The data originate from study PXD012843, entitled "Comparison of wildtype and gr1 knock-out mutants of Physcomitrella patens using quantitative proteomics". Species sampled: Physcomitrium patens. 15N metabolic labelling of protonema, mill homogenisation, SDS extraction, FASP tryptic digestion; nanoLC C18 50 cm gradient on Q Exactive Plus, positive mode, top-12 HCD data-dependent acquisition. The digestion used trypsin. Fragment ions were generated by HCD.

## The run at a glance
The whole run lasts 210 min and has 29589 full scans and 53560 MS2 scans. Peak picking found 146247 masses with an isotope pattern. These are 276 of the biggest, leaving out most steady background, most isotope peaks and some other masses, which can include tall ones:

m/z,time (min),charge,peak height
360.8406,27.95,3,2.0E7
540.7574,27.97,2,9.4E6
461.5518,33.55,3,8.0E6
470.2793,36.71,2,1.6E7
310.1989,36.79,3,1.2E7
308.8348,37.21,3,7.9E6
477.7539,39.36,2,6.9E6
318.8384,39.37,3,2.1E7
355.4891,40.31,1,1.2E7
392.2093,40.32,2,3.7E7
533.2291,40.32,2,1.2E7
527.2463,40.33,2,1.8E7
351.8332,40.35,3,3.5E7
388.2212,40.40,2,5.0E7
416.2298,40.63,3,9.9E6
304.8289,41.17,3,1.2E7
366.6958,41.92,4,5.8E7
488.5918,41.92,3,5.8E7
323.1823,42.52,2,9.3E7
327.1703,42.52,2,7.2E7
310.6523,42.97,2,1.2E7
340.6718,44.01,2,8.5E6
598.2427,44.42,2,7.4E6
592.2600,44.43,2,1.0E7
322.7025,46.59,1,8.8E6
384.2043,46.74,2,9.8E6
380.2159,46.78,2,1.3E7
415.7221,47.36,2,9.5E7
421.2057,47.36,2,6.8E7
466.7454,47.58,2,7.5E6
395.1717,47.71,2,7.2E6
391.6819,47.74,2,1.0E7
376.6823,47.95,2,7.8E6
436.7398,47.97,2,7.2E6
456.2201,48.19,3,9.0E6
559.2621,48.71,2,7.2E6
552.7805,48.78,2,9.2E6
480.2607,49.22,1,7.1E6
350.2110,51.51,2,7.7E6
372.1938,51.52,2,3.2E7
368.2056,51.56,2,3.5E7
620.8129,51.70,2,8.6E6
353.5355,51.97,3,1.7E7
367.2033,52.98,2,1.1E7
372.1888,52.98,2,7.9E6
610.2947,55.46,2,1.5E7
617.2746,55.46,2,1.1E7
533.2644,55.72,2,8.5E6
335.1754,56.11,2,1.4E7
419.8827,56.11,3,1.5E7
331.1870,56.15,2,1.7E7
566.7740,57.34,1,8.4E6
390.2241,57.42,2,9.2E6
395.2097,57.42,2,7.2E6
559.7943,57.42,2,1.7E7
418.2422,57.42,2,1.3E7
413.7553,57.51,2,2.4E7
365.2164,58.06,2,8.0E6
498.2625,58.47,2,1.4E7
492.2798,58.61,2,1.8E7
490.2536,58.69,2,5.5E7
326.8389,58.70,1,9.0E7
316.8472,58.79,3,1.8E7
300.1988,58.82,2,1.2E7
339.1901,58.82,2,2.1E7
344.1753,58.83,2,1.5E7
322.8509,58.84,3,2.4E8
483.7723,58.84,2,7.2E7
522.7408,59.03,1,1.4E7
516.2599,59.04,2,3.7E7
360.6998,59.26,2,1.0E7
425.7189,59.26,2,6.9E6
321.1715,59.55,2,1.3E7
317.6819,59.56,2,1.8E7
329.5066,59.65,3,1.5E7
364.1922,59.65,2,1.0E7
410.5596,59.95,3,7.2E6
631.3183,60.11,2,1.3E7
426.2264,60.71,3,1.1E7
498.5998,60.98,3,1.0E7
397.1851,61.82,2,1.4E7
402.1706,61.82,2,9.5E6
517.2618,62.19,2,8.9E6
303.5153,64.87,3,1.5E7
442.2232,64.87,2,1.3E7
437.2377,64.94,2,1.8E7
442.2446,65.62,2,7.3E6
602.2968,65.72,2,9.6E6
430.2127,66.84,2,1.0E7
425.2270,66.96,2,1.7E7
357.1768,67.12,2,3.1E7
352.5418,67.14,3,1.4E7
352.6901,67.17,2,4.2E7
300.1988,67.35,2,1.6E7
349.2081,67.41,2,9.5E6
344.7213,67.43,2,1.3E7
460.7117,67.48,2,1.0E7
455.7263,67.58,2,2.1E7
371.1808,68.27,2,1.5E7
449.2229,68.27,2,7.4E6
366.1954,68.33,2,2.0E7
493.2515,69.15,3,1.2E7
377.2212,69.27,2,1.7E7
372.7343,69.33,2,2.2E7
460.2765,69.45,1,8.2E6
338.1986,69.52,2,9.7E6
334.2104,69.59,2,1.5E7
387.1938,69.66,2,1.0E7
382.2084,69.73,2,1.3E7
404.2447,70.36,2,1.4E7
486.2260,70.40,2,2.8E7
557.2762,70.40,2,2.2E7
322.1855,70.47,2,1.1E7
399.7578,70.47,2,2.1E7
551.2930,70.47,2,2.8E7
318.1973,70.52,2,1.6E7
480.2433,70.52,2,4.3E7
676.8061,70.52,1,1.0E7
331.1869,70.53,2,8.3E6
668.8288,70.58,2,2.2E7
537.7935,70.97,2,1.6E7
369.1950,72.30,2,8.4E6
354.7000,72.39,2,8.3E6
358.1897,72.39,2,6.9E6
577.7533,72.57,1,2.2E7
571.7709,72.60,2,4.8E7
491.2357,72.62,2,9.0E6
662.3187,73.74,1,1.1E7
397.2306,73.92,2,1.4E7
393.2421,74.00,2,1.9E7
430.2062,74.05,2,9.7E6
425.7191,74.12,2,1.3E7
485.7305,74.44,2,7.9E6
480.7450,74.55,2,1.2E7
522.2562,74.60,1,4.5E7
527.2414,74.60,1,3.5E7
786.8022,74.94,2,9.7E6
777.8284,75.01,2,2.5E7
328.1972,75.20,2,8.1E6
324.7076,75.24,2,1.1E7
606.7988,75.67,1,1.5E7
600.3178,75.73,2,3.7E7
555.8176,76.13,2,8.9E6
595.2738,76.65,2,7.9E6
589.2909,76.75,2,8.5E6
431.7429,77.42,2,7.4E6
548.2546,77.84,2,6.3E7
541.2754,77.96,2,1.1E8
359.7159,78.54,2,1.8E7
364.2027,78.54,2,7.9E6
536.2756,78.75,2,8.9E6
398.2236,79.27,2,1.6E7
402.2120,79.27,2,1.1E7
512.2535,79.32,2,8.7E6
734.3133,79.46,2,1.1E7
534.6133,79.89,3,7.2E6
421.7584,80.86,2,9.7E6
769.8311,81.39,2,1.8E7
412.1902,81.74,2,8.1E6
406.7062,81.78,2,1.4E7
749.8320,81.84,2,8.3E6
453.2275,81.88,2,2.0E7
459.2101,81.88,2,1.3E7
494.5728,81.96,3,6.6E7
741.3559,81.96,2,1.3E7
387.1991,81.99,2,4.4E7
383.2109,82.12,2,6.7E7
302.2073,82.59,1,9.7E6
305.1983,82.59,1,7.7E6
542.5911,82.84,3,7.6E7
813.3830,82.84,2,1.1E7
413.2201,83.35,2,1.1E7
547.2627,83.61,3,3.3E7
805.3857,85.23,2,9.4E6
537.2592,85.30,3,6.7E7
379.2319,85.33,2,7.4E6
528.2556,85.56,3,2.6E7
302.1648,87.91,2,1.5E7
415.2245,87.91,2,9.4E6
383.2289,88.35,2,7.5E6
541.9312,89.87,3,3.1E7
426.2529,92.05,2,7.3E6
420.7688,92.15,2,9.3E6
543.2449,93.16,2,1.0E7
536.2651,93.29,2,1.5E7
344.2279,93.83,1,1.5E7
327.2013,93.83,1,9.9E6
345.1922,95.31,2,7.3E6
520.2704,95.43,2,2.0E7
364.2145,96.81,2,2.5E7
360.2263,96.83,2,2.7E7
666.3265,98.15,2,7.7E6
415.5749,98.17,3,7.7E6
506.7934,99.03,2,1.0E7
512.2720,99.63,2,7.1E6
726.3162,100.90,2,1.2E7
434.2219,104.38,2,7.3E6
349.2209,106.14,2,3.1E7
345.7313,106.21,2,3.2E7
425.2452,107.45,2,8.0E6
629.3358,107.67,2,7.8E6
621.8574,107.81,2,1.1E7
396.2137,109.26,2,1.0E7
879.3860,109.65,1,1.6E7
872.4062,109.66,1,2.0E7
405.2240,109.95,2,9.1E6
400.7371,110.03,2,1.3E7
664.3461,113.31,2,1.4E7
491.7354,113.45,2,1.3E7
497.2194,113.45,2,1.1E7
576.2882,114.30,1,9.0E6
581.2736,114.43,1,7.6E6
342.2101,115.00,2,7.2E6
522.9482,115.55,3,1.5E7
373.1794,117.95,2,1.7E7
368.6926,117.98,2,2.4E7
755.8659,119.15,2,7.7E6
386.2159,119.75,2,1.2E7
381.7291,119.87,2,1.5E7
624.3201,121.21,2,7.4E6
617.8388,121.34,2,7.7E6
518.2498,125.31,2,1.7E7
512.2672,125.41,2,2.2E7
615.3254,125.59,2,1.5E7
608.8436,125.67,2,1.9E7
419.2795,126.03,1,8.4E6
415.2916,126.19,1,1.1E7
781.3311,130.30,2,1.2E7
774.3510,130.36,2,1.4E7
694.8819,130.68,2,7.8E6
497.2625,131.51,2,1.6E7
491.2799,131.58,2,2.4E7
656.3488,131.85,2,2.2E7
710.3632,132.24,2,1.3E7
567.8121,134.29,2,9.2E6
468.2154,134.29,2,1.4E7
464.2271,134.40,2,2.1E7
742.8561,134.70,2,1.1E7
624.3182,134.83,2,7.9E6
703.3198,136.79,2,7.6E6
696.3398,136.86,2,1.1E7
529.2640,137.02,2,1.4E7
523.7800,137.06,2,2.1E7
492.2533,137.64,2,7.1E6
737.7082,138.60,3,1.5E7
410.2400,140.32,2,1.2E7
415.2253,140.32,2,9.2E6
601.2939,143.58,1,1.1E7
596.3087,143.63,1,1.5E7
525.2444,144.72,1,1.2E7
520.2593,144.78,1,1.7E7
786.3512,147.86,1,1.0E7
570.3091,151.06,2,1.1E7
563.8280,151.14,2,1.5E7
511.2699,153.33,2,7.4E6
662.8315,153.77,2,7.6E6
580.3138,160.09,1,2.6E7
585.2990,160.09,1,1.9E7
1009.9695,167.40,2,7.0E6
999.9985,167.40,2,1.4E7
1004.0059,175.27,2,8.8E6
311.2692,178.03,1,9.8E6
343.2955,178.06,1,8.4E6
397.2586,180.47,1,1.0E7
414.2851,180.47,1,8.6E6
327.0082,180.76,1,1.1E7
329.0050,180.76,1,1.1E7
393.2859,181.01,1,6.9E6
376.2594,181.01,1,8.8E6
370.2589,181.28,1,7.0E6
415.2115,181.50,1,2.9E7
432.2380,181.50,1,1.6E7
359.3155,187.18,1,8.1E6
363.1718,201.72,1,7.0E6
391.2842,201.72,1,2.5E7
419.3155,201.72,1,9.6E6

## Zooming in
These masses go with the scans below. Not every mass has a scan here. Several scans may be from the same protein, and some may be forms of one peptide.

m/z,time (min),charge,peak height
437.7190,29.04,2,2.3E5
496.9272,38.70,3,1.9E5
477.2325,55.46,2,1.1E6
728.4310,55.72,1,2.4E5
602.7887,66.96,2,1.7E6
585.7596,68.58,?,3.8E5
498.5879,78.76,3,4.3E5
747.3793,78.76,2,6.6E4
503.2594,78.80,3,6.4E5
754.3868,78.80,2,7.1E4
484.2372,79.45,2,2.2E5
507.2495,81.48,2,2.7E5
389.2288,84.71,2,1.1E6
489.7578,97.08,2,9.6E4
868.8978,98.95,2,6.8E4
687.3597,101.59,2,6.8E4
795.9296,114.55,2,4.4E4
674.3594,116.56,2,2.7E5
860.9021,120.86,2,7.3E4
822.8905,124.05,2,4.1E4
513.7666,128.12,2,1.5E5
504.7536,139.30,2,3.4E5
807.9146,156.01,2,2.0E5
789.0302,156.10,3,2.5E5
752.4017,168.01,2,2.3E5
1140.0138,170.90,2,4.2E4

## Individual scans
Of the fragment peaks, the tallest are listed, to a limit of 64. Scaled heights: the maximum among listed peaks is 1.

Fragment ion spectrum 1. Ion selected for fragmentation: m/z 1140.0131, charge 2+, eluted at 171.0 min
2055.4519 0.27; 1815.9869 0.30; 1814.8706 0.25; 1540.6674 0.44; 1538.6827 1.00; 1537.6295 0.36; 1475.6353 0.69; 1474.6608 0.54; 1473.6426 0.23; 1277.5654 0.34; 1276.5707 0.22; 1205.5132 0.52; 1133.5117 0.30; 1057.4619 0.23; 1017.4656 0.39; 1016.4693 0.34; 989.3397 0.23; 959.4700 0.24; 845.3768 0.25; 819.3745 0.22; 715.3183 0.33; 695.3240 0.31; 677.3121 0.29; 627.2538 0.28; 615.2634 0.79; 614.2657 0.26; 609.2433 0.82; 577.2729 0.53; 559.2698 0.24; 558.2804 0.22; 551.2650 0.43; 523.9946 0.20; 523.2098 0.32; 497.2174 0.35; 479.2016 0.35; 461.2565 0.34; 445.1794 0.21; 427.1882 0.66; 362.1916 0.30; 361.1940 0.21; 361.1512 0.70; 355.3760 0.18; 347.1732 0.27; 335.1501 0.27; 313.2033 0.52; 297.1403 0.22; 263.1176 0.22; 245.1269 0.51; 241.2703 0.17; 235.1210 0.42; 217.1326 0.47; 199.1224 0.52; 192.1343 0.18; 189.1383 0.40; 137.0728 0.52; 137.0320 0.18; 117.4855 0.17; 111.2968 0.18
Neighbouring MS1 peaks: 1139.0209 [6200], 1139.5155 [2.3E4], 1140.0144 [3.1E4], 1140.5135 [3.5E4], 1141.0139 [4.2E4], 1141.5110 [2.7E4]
Peaks accounted for: no assignments
Proposed peptide: none found

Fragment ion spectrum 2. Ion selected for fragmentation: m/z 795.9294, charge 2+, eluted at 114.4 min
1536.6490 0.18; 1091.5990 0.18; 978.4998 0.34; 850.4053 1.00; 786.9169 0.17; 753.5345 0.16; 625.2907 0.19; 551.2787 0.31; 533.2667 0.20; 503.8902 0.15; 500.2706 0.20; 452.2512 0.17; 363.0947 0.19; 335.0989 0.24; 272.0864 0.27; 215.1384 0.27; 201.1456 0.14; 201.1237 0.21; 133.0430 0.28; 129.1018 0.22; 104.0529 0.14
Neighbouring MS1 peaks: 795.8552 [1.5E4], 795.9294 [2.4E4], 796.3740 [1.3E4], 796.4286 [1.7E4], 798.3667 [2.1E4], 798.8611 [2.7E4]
Peaks accounted for:
850.4053 → y7
978.4998 → y8
201.1237 → b2
500.2706 → b5
786.9169 → parent-H2O^2
Proposed peptide: ISVEALKPSDTFQR
Confidence: 90%
From: Glycine cleavage system P protein (LOC112293875, A9RLL8)

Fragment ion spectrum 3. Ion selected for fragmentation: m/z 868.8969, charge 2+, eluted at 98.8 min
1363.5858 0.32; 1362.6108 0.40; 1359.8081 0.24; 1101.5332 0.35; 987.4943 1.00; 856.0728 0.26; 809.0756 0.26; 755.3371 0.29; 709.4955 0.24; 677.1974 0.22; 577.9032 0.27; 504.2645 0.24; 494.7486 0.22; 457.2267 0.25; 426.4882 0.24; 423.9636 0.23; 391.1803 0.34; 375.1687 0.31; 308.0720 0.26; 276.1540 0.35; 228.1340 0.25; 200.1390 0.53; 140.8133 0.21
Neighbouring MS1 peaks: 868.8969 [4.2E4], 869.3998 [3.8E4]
Peaks accounted for:
276.1540 → y2
391.1803 → y3
504.2645 → y4
987.4943 → y9
1101.5332 → y10
1362.6108 → y12
755.3371 → y13^2
228.1340 → b2
375.1687 → b3
200.1390 → a2
308.0720 → internal-M(ox)C(cam)
457.2267 → internal-EVID
Proposed peptide: NLM(ox)C(cam)TNPSAEVIDEK
Confidence: 99%
From: Glycine cleavage system P protein (LOC112293875, A9RLL8)

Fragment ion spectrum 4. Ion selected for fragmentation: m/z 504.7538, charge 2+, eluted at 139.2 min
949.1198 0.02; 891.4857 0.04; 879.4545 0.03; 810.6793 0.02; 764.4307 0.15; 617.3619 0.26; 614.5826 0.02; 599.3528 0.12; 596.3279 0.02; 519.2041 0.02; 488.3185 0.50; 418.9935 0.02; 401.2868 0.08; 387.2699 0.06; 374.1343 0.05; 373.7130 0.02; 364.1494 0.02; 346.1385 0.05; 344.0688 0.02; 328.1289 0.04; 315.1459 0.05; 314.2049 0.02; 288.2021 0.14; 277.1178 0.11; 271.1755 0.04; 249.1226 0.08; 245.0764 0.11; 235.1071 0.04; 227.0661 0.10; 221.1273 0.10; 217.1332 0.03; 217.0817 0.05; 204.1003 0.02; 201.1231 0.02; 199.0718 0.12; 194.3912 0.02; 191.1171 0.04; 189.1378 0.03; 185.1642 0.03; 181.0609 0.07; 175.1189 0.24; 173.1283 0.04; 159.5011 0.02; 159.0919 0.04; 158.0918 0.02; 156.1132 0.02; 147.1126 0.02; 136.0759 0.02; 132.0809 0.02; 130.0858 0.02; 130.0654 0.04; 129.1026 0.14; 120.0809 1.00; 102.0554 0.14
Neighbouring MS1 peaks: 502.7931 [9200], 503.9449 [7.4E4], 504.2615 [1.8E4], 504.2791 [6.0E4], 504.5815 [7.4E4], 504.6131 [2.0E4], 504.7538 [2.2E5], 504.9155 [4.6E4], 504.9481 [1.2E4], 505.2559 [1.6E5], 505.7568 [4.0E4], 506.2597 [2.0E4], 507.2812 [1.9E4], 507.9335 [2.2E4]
Peaks accounted for:
175.1189 → y1
288.2021 → y2
401.2868 → y3
488.3185 → y4
617.3619 → y5
764.4307 → y6
879.4545 → y7
245.0764 → b2
158.0918 → y1-NH3
271.1755 → y2-NH3
599.3528 → y5-H2O
373.7130 → y6-H2O^2
227.0661 → b2-H2O
374.1343 → b3-H2O
102.0554 → a1
217.0817 → a2
364.1494 → a3
173.1283 → internal-SL-CO
201.1231 → internal-SL
249.1226 → internal-FE-CO
277.1178 → internal-FE
314.2049 → internal-SLL
120.0809 → F immonium
Proposed peptide: EDFESLLR
Confidence: 99%
From: Thioredoxin domain-containing protein (LOC112290498, A0A2K1JMR9)

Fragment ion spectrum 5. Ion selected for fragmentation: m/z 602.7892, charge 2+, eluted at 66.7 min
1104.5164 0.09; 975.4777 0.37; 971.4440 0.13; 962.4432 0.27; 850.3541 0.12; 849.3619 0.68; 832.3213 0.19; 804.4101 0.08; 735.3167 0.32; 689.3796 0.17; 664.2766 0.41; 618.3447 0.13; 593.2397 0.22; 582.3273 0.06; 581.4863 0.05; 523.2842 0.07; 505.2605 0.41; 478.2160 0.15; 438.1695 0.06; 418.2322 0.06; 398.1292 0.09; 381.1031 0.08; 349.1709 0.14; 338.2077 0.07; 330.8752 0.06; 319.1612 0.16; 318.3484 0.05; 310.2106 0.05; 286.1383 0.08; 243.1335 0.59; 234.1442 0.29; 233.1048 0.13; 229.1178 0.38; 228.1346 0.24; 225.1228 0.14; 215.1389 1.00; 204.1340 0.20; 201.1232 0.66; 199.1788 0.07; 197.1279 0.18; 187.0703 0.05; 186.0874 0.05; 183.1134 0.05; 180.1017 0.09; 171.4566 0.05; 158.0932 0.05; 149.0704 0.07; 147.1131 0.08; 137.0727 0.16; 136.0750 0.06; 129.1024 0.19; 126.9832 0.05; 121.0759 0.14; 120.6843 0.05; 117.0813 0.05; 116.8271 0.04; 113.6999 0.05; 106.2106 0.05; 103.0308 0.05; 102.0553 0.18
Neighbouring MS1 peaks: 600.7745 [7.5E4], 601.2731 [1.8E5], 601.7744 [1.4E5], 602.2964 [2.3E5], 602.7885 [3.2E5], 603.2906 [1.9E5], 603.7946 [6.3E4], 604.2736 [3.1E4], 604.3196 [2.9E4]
Peaks accounted for:
147.1131 → y1
234.1442 → y2
349.1709 → y3
478.2160 → y4
593.2397 → y5
664.2766 → y6
735.3167 → y7
849.3619 → y8
962.4432 → y9
243.1335 → b2
971.4440 → b9
129.1024 → y1-H2O
832.3213 → y8-NH3
225.1228 → b2-H2O
338.2077 → b3-H2O
523.2842 → b5-H2O
102.0553 → a1
215.1389 → a2
158.0932 → internal-NA-CO
186.0874 → internal-NA
187.0703 → internal-AD
228.1346 → internal-IN
Proposed peptide: ELINAADEDSK
Confidence: 99%
From: ATP synthase subunit b, chloroplastic (atpF, Q6YXK2)
Likely interfering peptide: VEGNDAISVDGK (2+, m/z 602.30): y2 204.1340, b2 229.1178, b3 286.1383, y3 319.1612, y4 418.2322, y5 505.2605, y6 618.3447, y7 689.3796, y8 804.4101, y10 975.4777, y11 1104.5164

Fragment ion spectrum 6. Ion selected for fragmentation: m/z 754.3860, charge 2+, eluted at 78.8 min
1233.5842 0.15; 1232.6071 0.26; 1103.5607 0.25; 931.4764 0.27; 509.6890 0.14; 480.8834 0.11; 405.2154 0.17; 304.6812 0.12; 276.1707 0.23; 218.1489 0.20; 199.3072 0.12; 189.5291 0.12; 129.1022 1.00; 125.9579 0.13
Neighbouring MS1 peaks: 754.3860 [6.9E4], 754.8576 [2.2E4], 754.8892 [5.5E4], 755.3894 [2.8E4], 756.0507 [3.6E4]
Peaks accounted for:
218.1489 → y2
931.4764 → y9
1103.5607 → y11
1232.6071 → y12
276.1707 → b2
405.2154 → b3
129.1022 → y1-H2O
Proposed peptide: FKETAGIEAEDVAK
Confidence: 90%
From: Glycine cleavage system P protein (LOC112293875, A9RLL8)

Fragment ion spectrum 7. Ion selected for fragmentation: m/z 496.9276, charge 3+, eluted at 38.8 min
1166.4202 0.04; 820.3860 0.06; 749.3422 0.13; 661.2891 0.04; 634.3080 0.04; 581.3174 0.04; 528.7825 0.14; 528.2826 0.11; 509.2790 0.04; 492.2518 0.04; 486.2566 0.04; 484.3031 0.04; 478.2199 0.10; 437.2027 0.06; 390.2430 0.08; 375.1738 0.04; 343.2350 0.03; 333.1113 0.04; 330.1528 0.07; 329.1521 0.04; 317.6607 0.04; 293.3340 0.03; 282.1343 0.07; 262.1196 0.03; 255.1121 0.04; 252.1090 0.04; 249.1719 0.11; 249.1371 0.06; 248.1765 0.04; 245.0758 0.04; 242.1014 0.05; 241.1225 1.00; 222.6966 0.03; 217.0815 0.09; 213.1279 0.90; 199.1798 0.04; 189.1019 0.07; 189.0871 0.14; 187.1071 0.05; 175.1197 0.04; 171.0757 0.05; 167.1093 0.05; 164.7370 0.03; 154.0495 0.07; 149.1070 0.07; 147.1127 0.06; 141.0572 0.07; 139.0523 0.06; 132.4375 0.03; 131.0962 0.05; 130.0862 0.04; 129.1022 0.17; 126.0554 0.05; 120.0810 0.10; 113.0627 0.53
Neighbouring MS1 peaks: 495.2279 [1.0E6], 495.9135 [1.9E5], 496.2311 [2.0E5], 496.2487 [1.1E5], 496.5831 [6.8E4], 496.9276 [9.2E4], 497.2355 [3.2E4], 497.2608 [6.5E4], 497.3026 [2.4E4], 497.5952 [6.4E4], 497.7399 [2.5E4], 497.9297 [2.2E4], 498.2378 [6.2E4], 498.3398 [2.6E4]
Peaks accounted for:
175.1197 → y1
390.2430 → y3
634.3080 → y5
317.6607 → y5^2
749.3422 → y6
375.1738 → y6^2
820.3860 → y7
437.2027 → y8-H2O^2
241.1225 → b2-NH3
343.2350 → a3
Proposed peptide: KELINAADEDSKR
Confidence: 90%
From: ATP synthase subunit b, chloroplastic (atpF, Q6YXK2)

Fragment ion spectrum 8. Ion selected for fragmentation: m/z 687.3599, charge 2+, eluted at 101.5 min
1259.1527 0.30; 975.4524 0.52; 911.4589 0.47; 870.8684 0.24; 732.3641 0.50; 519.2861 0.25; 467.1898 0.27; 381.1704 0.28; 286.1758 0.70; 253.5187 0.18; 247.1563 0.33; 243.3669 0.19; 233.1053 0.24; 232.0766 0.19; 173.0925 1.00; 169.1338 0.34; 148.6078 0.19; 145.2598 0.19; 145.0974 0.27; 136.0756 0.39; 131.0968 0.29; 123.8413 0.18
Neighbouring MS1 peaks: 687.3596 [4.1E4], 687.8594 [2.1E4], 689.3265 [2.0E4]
Peaks accounted for:
732.3641 → y7
975.4524 → y10
173.0925 → b2
286.1758 → b3
911.4589 → y10-CH4SO
145.0974 → a2
Proposed peptide: TALLGDAPAVM(ox)GNK
Confidence: 90%
From: F-ATPase gamma subunit (LOC112272664, A0A2K1IY51)

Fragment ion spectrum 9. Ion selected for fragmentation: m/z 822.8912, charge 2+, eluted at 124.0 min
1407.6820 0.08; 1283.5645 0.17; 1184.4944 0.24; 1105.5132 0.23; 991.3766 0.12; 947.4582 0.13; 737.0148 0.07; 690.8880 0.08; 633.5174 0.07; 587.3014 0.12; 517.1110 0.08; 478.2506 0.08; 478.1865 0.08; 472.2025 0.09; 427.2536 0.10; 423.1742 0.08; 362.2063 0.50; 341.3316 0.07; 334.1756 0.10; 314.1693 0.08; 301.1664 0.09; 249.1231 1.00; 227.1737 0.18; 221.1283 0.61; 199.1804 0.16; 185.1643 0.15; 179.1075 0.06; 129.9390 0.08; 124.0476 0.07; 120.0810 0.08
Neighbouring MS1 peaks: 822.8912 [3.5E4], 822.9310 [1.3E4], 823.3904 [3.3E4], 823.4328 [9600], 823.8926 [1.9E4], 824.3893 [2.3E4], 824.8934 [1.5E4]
Peaks accounted for:
587.3014 → y5
1184.4944 → y10
249.1231 → b2
362.2063 → b3
221.1283 → a2
120.0810 → F immonium
Proposed peptide: TFLVADNC(cam)HPQTIE
Confidence: 90%
From: Glycine cleavage system P protein (LOC112293875, A9RLL8)

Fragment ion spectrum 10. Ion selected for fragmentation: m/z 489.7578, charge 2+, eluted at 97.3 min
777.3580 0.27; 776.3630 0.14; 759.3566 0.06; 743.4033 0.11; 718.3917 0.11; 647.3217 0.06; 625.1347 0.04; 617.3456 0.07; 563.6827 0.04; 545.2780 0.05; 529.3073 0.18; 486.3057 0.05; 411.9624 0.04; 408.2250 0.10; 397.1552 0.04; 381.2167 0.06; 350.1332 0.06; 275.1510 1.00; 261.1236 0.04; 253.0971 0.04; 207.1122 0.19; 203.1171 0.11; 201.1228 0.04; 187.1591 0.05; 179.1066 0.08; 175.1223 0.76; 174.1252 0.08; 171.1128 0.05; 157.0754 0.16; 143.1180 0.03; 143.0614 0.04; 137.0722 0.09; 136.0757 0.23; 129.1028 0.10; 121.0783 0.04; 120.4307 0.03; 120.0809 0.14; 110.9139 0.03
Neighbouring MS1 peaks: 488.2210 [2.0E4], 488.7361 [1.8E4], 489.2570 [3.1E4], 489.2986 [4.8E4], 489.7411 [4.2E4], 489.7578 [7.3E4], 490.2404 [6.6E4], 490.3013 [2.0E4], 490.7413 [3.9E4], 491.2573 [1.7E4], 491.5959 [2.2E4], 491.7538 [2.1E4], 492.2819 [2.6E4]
Peaks accounted for:
175.1223 → y1
486.3057 → y4
617.3456 → y5
718.3917 → y6
408.2250 → y7^2
261.1236 → b2
136.0757 → Y immonium
Proposed peptide: YPTMTPLR
Confidence: 85%
From: V-type proton ATPase subunit C (LOC112290179, A0A7I4AKH8)

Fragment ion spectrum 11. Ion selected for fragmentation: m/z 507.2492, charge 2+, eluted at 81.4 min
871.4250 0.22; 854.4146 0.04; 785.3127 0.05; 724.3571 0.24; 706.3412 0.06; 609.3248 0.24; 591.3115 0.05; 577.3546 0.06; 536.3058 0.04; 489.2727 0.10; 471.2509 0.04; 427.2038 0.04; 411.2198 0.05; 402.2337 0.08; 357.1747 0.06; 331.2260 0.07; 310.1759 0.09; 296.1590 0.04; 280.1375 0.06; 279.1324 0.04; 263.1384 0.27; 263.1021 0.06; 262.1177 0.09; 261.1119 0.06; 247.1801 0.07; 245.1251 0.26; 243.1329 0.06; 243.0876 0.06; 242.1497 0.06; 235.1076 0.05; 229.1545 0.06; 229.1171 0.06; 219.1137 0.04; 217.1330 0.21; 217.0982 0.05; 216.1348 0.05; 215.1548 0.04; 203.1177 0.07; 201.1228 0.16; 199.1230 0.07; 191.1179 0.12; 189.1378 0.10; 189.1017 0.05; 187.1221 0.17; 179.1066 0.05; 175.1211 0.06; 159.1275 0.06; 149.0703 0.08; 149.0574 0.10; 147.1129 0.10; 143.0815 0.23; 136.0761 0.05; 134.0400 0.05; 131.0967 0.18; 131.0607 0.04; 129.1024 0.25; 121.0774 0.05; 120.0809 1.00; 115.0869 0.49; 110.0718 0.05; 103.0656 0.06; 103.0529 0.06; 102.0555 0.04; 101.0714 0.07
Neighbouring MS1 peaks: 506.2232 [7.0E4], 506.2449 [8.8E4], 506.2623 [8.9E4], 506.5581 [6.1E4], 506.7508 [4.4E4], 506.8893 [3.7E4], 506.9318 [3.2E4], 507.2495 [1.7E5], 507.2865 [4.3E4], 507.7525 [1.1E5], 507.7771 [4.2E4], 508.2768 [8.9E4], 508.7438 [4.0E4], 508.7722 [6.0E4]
Peaks accounted for:
147.1129 → y1
310.1759 → y2
411.2198 → y3
609.3248 → y5
724.3571 → y6
871.4250 → y7
143.0815 → b2
129.1024 → y1-H2O
591.3115 → y5-H2O
296.1590 → y5-H2O^2
706.3412 → y6-H2O
427.2038 → y7-H2O^2
115.0869 → a2
191.1179 → internal-AF-CO
219.1137 → internal-AF
235.1076 → internal-FD-CO
263.1021 → internal-FD
120.0809 → F immonium
136.0761 → Y immonium
Proposed peptide: AAFDTPTYK
Confidence: 99%
From: V-type proton ATPase subunit C (LOC112290179, A0A7I4AKH8)

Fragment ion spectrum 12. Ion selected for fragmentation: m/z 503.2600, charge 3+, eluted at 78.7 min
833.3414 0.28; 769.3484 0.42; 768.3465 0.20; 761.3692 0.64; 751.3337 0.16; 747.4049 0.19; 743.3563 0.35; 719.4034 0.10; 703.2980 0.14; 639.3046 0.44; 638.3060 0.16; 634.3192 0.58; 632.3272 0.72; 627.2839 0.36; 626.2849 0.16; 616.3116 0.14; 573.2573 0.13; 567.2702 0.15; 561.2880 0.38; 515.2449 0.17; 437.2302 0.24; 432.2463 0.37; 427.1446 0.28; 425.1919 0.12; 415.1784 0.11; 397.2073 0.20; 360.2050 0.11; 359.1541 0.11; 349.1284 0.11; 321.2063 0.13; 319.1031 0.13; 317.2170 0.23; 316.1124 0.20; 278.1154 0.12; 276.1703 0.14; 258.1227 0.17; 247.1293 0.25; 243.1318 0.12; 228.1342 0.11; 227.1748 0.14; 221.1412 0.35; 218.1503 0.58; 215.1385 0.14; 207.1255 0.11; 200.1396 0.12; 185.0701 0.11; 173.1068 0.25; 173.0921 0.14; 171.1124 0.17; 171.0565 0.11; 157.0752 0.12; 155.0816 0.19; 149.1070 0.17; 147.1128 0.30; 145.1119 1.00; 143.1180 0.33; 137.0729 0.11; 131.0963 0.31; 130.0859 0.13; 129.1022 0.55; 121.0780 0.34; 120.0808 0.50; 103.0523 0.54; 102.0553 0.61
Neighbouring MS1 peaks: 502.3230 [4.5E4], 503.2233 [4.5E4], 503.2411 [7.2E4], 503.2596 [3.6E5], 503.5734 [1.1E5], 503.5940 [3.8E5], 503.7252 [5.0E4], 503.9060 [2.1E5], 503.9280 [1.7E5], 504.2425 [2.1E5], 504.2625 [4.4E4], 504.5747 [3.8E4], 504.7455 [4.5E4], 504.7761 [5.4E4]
Peaks accounted for:
147.1128 → y1
218.1503 → y2
317.2170 → y3
432.2463 → y4
561.2880 → y5
632.3272 → y6
761.3692 → y7
276.1703 → b2
634.3192 → b6
747.4049 → b7
129.1022 → y1-H2O
130.0859 → y1-NH3
200.1396 → y2-H2O
743.3563 → y7-H2O
616.3116 → b6-H2O
316.1124 → internal-AED
359.1541 → internal-ETAG
102.0553 → E immonium
120.0808 → F immonium
Proposed peptide: FKETAGIEAEDVAK
Confidence: 99%
From: Glycine cleavage system P protein (LOC112293875, A9RLL8)

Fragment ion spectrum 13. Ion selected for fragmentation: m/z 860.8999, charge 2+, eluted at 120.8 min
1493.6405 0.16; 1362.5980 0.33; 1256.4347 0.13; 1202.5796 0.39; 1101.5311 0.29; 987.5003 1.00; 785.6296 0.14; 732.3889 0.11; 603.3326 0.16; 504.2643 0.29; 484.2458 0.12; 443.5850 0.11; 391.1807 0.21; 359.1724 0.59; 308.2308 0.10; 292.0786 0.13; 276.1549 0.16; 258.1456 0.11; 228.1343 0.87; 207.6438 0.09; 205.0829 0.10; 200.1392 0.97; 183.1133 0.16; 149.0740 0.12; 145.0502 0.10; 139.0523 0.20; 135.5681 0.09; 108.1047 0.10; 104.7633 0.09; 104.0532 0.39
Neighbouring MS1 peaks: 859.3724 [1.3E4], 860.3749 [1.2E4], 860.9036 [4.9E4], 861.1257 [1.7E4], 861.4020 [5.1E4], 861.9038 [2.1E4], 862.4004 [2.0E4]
Compared with scan 3, this peptide measures about 15.99 Da lighter. Shared peaks include that scan's b2, y2, y3, y4, y9, y10 and y12. Moved by the same mass: that scan's b3 to 359.1724.
Peaks accounted for:
276.1549 → y2
391.1807 → y3
504.2643 → y4
603.3326 → y5
732.3889 → y6
987.5003 → y9
1101.5311 → y10
1202.5796 → y11
1362.5980 → y12
1493.6405 → y13
228.1343 → b2
359.1724 → b3
258.1456 → y2-H2O
200.1392 → a2
292.0786 → internal-MC(cam)
104.0532 → M immonium
Proposed peptide: NLMC(cam)TNPSAEVIDEK
Confidence: 99%
From: Glycine cleavage system P protein (LOC112293875, A9RLL8)

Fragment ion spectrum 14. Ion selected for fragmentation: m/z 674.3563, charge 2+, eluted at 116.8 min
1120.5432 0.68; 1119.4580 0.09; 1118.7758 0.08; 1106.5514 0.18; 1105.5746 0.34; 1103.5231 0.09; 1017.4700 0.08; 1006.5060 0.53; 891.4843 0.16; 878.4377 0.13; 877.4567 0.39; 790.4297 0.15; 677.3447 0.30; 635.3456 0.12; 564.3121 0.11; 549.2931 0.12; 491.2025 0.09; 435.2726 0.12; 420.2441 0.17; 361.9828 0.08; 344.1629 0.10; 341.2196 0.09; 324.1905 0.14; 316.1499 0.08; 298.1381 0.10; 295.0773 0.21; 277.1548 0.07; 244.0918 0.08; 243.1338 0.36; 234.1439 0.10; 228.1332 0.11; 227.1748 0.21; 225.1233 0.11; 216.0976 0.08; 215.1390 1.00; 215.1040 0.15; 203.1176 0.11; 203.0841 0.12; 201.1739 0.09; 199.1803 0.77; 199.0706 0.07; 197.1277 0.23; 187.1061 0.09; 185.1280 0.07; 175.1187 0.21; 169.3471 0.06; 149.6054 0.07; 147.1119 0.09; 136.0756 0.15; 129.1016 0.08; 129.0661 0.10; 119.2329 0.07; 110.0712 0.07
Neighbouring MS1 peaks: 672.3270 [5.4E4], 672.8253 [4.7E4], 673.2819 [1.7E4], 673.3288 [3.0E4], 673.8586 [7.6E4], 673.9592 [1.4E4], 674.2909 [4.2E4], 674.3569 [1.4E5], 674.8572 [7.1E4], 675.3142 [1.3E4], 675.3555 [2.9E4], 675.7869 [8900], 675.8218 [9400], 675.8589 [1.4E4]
Peaks accounted for:
147.1119 → y1
234.1439 → y2
420.2441 → y4
549.2931 → y5
677.3447 → y6
790.4297 → y7
891.4843 → y8
1006.5060 → y9
1105.5746 → y10
243.1338 → b2
129.1016 → y1-H2O
225.1233 → b2-H2O
324.1905 → b3-H2O
215.1390 → a2
298.1381 → internal-VDT-H2O
316.1499 → internal-VDT
Proposed peptide: EIVDTIQESVSK
Confidence: 99%
From: V-type proton ATPase subunit C (LOC112290179, A0A7I4AKH8)
Likely interfering peptide: LINENQAEFLR (2+, m/z 673.86): y1 175.1187, b2 227.1748, b3 341.2196, y3 435.2726, y4 564.3121, y7 877.4567, y9 1120.5432

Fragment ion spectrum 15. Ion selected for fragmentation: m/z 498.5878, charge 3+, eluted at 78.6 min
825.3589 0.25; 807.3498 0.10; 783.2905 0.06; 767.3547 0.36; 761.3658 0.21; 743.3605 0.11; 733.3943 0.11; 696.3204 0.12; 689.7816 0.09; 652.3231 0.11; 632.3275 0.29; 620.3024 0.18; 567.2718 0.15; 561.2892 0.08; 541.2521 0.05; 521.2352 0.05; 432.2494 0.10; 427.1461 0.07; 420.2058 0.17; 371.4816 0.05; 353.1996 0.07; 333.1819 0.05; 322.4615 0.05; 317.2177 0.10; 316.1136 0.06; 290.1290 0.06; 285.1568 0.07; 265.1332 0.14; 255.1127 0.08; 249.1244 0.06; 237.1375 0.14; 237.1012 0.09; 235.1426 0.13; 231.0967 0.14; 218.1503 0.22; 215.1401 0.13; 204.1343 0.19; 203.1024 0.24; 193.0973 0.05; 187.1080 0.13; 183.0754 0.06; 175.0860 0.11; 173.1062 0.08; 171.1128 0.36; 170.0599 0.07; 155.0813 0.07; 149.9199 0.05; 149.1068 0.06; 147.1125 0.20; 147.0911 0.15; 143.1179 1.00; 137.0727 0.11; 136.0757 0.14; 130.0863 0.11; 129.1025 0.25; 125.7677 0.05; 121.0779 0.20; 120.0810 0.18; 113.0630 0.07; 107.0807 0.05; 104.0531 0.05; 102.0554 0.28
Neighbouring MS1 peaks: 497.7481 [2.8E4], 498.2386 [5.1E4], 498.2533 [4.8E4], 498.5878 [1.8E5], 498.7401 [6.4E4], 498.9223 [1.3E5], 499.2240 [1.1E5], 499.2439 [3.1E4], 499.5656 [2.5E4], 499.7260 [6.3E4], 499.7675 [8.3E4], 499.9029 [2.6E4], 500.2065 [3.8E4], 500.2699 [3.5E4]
Peaks accounted for:
147.1125 → y1
218.1503 → y2
317.2177 → y3
432.2494 → y4
561.2892 → y5
632.3275 → y6
761.3658 → y7
620.3024 → b6
733.3943 → b7
129.1025 → y1-H2O
130.0863 → y1-NH3
743.3605 → y7-H2O
316.1136 → internal-AED
102.0554 → E immonium
120.0810 → F immonium
Proposed peptide: FKDTAGIEAEDVAK
Confidence: 99%
From: a variant or close relative of Glycine cleavage system P protein (LOC112293875, A9RLL8)

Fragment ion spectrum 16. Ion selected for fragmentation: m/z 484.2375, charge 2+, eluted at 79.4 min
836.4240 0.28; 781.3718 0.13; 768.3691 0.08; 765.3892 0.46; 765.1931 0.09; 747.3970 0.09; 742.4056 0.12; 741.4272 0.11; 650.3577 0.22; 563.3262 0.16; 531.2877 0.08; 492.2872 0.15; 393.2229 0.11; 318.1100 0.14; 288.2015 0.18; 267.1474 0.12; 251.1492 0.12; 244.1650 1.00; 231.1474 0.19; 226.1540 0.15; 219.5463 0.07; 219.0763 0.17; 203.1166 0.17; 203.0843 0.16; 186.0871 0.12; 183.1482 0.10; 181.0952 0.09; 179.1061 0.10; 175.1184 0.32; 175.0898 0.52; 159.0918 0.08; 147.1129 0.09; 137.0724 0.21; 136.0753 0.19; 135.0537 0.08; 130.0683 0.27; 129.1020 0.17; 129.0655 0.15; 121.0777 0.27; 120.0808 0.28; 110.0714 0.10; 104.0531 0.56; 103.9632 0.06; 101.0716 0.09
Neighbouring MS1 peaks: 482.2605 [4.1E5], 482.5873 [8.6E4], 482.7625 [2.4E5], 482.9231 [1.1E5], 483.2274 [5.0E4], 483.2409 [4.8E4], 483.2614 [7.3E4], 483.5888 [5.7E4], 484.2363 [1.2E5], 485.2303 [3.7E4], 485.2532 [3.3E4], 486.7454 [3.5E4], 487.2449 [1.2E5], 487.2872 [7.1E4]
Peaks accounted for:
175.1184 → y1
393.2229 → y3
492.2872 → y4
563.3262 → y5
650.3577 → y6
765.3892 → y7
836.4240 → y8
203.0843 → b2
318.1100 → b3
175.0898 → a2
104.0531 → M immonium
120.0808 → F immonium
Proposed peptide: MADSAVFAR
Confidence: 99%
From: Thioredoxin domain-containing protein (LOC112290498, A0A2K1JMR9)

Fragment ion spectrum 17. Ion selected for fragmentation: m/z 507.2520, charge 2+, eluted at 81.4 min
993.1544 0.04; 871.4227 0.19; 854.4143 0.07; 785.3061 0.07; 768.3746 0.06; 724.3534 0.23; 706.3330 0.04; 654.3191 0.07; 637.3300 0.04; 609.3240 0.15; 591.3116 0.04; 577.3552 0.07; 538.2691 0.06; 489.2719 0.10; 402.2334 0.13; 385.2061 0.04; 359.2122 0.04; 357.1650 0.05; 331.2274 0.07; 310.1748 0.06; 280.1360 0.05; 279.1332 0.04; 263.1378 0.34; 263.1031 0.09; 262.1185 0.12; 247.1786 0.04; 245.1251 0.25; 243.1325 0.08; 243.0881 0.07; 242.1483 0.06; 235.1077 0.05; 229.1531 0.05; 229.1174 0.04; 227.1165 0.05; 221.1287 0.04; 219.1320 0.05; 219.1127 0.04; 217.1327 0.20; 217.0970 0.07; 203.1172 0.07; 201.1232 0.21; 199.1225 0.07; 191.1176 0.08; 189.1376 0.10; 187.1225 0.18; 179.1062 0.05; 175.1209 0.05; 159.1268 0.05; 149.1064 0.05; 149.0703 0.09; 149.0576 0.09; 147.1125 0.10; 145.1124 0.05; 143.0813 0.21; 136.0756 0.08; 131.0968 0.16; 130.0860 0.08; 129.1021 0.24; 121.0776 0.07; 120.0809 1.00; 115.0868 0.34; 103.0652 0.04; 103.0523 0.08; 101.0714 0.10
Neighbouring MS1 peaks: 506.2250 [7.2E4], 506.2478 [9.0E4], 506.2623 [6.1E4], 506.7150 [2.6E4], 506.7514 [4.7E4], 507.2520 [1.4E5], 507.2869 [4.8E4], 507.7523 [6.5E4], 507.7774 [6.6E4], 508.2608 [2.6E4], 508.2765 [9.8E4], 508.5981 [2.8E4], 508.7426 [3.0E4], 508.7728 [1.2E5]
The same precursor as scan 11 and at about the same time. Recurring here: scan 11's b2, y1, y2, y5, y6 and y7.
Peaks accounted for:
147.1125 → y1
310.1748 → y2
609.3240 → y5
724.3534 → y6
871.4227 → y7
143.0813 → b2
129.1021 → y1-H2O
130.0860 → y1-NH3
591.3116 → y5-H2O
706.3330 → y6-H2O
115.0868 → a2
120.0809 → F immonium
136.0756 → Y immonium
Proposed peptide: AAFDTPTYK
Confidence: 99%
From: V-type proton ATPase subunit C (LOC112290179, A0A7I4AKH8)

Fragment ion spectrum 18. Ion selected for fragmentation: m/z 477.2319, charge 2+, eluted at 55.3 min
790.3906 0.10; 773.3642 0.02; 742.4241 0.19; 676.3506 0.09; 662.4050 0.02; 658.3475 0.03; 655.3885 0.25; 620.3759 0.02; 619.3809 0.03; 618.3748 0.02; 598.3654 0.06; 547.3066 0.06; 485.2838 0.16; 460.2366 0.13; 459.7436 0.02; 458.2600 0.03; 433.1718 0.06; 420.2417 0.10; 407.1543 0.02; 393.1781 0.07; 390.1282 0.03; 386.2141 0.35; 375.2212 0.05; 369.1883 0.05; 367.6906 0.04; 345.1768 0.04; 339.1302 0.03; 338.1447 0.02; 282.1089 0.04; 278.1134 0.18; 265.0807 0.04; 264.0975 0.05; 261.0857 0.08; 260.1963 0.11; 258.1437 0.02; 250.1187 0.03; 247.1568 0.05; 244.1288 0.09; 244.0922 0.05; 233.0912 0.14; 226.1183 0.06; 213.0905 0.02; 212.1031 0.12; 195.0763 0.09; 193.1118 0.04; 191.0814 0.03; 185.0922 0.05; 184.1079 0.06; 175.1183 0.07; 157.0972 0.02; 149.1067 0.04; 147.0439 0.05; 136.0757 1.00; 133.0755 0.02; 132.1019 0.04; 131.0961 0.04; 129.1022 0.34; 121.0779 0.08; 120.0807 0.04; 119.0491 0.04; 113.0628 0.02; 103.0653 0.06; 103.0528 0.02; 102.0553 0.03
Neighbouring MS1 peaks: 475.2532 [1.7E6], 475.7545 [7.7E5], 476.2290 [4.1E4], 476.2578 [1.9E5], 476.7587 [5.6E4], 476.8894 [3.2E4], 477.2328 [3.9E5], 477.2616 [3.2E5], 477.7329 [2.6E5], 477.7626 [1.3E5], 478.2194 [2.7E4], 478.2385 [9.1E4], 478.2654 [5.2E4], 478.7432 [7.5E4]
Peaks accounted for:
132.1019 → y1
260.1963 → y2
375.2212 → y3
547.3066 → y5
676.3506 → y6
790.3906 → y7
278.1134 → b2
407.1543 → b3
458.2600 → y4-H2O
773.3642 → y7-NH3
261.0857 → b2-NH3
390.1282 → b3-NH3
250.1187 → a2
345.1768 → internal-TDK
102.0553 → E immonium
136.0757 → Y immonium
Proposed peptide: YNEATDKL
Confidence: 99%
From: ATP synthase subunit b, chloroplastic (atpF, Q6YXK2)

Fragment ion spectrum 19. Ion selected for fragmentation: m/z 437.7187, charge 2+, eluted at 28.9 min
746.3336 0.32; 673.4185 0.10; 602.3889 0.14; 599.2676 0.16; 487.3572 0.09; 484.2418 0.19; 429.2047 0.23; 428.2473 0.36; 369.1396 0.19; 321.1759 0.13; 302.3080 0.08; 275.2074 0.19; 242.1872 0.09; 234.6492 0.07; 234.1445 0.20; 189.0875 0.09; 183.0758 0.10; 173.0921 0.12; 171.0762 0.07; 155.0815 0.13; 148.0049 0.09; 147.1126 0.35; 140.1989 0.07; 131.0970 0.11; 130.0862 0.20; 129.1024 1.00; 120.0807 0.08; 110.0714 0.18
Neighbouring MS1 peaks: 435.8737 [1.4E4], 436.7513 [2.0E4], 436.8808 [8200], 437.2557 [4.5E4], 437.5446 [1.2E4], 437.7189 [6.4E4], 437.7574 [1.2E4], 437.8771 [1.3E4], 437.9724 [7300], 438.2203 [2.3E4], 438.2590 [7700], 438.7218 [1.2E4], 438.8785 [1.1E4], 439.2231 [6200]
Peaks accounted for:
147.1126 → y1
234.1445 → y2
321.1759 → y3
484.2418 → y4
599.2676 → y5
746.3336 → y6
129.1024 → y1-H2O
130.0862 → y1-NH3
429.2047 → parent-NH3^2
120.0807 → F immonium
Proposed peptide: KFDYSSK
Confidence: 99%
From: Glycine cleavage system P protein (LOC112293875, A9RLL8)

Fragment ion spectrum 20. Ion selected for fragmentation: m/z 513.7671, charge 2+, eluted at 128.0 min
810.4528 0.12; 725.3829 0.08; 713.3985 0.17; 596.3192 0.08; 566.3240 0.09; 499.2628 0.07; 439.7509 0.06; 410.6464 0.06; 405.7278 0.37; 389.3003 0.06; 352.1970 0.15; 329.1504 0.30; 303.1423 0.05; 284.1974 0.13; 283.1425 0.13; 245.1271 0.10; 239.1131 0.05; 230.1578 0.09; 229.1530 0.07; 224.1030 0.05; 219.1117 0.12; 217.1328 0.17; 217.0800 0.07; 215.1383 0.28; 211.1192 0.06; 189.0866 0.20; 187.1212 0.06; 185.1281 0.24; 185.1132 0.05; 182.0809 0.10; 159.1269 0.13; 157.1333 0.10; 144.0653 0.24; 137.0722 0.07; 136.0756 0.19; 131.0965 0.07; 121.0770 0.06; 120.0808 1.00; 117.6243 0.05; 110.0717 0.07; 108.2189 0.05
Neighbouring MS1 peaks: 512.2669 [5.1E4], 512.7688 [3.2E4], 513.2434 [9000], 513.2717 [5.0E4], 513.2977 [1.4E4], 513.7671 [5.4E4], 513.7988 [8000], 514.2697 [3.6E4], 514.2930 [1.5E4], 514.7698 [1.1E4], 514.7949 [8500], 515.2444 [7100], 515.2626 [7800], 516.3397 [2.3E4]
Peaks accounted for:
215.1383 → y2
352.1970 → y3
566.3240 → y5
713.3985 → y6
810.4528 → y7
405.7278 → y7^2
217.0800 → b2
189.0866 → a2
211.1192 → internal-TH-CO
217.1328 → internal-PF-CO
239.1131 → internal-TH
245.1271 → internal-PF
499.2628 → internal-FLTH
596.3192 → internal-PFLTH
110.0717 → H immonium
120.0808 → F immonium
Proposed peptide: DTPFLTHPV
Confidence: 98%
From: Glycine cleavage system P protein (LOC112293875, A9RLL8)

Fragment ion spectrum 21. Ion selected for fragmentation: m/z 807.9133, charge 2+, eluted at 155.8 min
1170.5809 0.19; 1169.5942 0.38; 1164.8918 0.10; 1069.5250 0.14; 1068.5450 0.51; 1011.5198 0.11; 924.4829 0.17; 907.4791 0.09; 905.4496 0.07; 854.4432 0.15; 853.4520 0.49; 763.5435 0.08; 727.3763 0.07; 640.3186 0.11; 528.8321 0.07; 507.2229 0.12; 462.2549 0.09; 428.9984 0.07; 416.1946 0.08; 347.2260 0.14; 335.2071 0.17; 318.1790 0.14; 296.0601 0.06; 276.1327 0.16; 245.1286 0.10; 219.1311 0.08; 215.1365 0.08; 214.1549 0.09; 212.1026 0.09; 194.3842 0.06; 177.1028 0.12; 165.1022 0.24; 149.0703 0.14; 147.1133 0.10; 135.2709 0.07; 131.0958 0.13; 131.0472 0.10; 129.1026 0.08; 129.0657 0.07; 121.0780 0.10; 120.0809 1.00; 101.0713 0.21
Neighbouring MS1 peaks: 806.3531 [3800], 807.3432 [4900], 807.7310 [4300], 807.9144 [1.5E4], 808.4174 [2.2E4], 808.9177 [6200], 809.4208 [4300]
Peaks accounted for:
147.1133 → y1
347.2260 → y3
462.2549 → y4
853.4520 → y7
924.4829 → y8
1011.5198 → y9
1068.5450 → y10
1169.5942 → y11
318.1790 → b3
129.1026 → y1-H2O
640.3186 → y12-H2O^2
245.1286 → internal-PF
276.1327 → internal-FQ
507.2229 → internal-PFFD
101.0713 → Q immonium
120.0809 → F immonium
Proposed peptide: LGFQTGSAPFFDTVK
Confidence: 99%
From: Glycine cleavage system P protein (LOC112293875, A9RLL8)

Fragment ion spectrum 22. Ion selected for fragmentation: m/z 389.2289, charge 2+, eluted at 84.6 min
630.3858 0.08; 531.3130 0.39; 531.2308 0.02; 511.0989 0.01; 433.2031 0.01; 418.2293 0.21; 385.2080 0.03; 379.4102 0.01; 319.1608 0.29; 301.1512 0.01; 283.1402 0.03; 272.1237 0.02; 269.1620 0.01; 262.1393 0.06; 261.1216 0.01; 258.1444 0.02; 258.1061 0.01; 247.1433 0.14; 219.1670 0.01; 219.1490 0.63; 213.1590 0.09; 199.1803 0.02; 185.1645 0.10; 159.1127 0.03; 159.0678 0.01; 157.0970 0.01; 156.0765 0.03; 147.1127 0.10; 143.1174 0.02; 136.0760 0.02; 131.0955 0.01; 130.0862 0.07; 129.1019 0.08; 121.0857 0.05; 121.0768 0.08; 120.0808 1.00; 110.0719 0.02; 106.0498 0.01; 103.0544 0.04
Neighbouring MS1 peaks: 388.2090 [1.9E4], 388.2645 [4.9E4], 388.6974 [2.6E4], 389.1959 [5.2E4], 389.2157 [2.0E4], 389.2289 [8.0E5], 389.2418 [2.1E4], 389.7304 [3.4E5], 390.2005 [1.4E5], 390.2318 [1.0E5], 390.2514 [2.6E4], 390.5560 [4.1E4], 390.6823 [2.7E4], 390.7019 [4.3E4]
Peaks accounted for:
147.1127 → y1
262.1393 → y2
319.1608 → y3
418.2293 → y4
531.3130 → y5
630.3858 → y6
247.1433 → b2
129.1019 → y1-H2O
130.0862 → y1-NH3
301.1512 → y3-H2O
219.1490 → a2
157.0970 → internal-VG
185.1645 → internal-VI-CO
213.1590 → internal-VI
272.1237 → internal-VGD
385.2080 → internal-IVGD
120.0808 → F immonium
121.0857 → F immonium isotope
Proposed peptide: FVIVGDK
Confidence: 99%
From: F-ATPase gamma subunit (LOC112272664, A0A2K1IY51)

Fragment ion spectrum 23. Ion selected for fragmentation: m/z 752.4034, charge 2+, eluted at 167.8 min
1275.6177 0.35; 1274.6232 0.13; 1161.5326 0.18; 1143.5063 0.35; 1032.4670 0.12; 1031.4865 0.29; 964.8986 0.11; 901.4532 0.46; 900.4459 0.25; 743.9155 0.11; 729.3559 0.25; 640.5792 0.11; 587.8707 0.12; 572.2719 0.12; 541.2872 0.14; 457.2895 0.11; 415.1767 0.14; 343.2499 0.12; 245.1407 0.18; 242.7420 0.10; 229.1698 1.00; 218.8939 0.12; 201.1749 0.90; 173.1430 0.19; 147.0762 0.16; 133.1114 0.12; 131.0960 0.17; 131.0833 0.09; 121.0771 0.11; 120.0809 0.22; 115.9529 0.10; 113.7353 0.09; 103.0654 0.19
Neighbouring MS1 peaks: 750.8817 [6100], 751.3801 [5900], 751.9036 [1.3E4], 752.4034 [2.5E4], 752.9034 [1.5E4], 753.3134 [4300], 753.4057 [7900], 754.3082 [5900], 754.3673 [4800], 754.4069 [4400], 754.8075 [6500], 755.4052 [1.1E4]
Peaks accounted for: no assignments
Proposed peptide: unassigned

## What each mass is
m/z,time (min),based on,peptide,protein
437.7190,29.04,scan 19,KFDYSSK,Glycine cleavage system P protein (A9RLL8)
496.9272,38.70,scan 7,KELINAADEDSKR,atpF
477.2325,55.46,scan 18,YNEATDKL,atpF
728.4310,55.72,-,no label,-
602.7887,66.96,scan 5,ELINAADEDSK,atpF
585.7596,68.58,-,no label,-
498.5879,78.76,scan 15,FKDTAGIEAEDVAK,a variant or close relative of Glycine cleavage system P protein (A9RLL8)
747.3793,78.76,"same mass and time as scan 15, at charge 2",FKDTAGIEAEDVAK,a variant or close relative of Glycine cleavage system P protein (A9RLL8)
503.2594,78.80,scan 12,FKETAGIEAEDVAK,Glycine cleavage system P protein (A9RLL8)
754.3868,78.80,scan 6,FKETAGIEAEDVAK,Glycine cleavage system P protein (A9RLL8)
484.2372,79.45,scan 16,MADSAVFAR,Thioredoxin domain-containing protein (A0A2K1JMR9)
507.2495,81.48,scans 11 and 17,AAFDTPTYK,V-type proton ATPase subunit C (A0A7I4AKH8)
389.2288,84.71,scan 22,FVIVGDK,F-ATPase gamma subunit (A0A2K1IY51)
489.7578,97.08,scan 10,YPTMTPLR,V-type proton ATPase subunit C (A0A7I4AKH8)
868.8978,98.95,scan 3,NLM(ox)C(cam)TNPSAEVIDEK,Glycine cleavage system P protein (A9RLL8)
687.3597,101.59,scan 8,TALLGDAPAVM(ox)GNK,F-ATPase gamma subunit (A0A2K1IY51)
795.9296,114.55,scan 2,ISVEALKPSDTFQR,Glycine cleavage system P protein (A9RLL8)
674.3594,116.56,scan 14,EIVDTIQESVSK,V-type proton ATPase subunit C (A0A7I4AKH8)
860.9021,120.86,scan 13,NLMC(cam)TNPSAEVIDEK,Glycine cleavage system P protein (A9RLL8)
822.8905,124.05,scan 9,TFLVADNC(cam)HPQTIE,Glycine cleavage system P protein (A9RLL8)
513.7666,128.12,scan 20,DTPFLTHPV,Glycine cleavage system P protein (A9RLL8)
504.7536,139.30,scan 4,EDFESLLR,Thioredoxin domain-containing protein (A0A2K1JMR9)
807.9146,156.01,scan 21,LGFQTGSAPFFDTVK,Glycine cleavage system P protein (A9RLL8)
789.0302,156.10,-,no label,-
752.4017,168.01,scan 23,no label,-
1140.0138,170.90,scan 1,no label,-

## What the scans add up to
- Scans 2, 3, 6, 9, 12, 13, 15, 19, 20 and 21: 8 peptides of Glycine cleavage system P protein (LOC112293875, A9RLL8) or of its close relatives.
- Scans 4 and 16: 2 peptides of Thioredoxin domain-containing protein (LOC112290498, A0A2K1JMR9). These scans cover residues 209-216 and 251-259 of its 316 residues.
- Scans 5, 7 and 18: 3 peptides of ATP synthase subunit b, chloroplastic (atpF, Q6YXK2). These scans cover residues 71-78 and 108-120 of its 184 residues.
- Scans 8 and 22: 2 peptides of F-ATPase gamma subunit (LOC112272664, A0A2K1IY51). These scans cover residues 107-120 and 162-168 of its 339 residues.
- Scans 10, 11, 14 and 17: 3 peptides of V-type proton ATPase subunit C (LOC112290179, A0A7I4AKH8). These scans cover residues 31-39 and 114-133 of its 381 residues.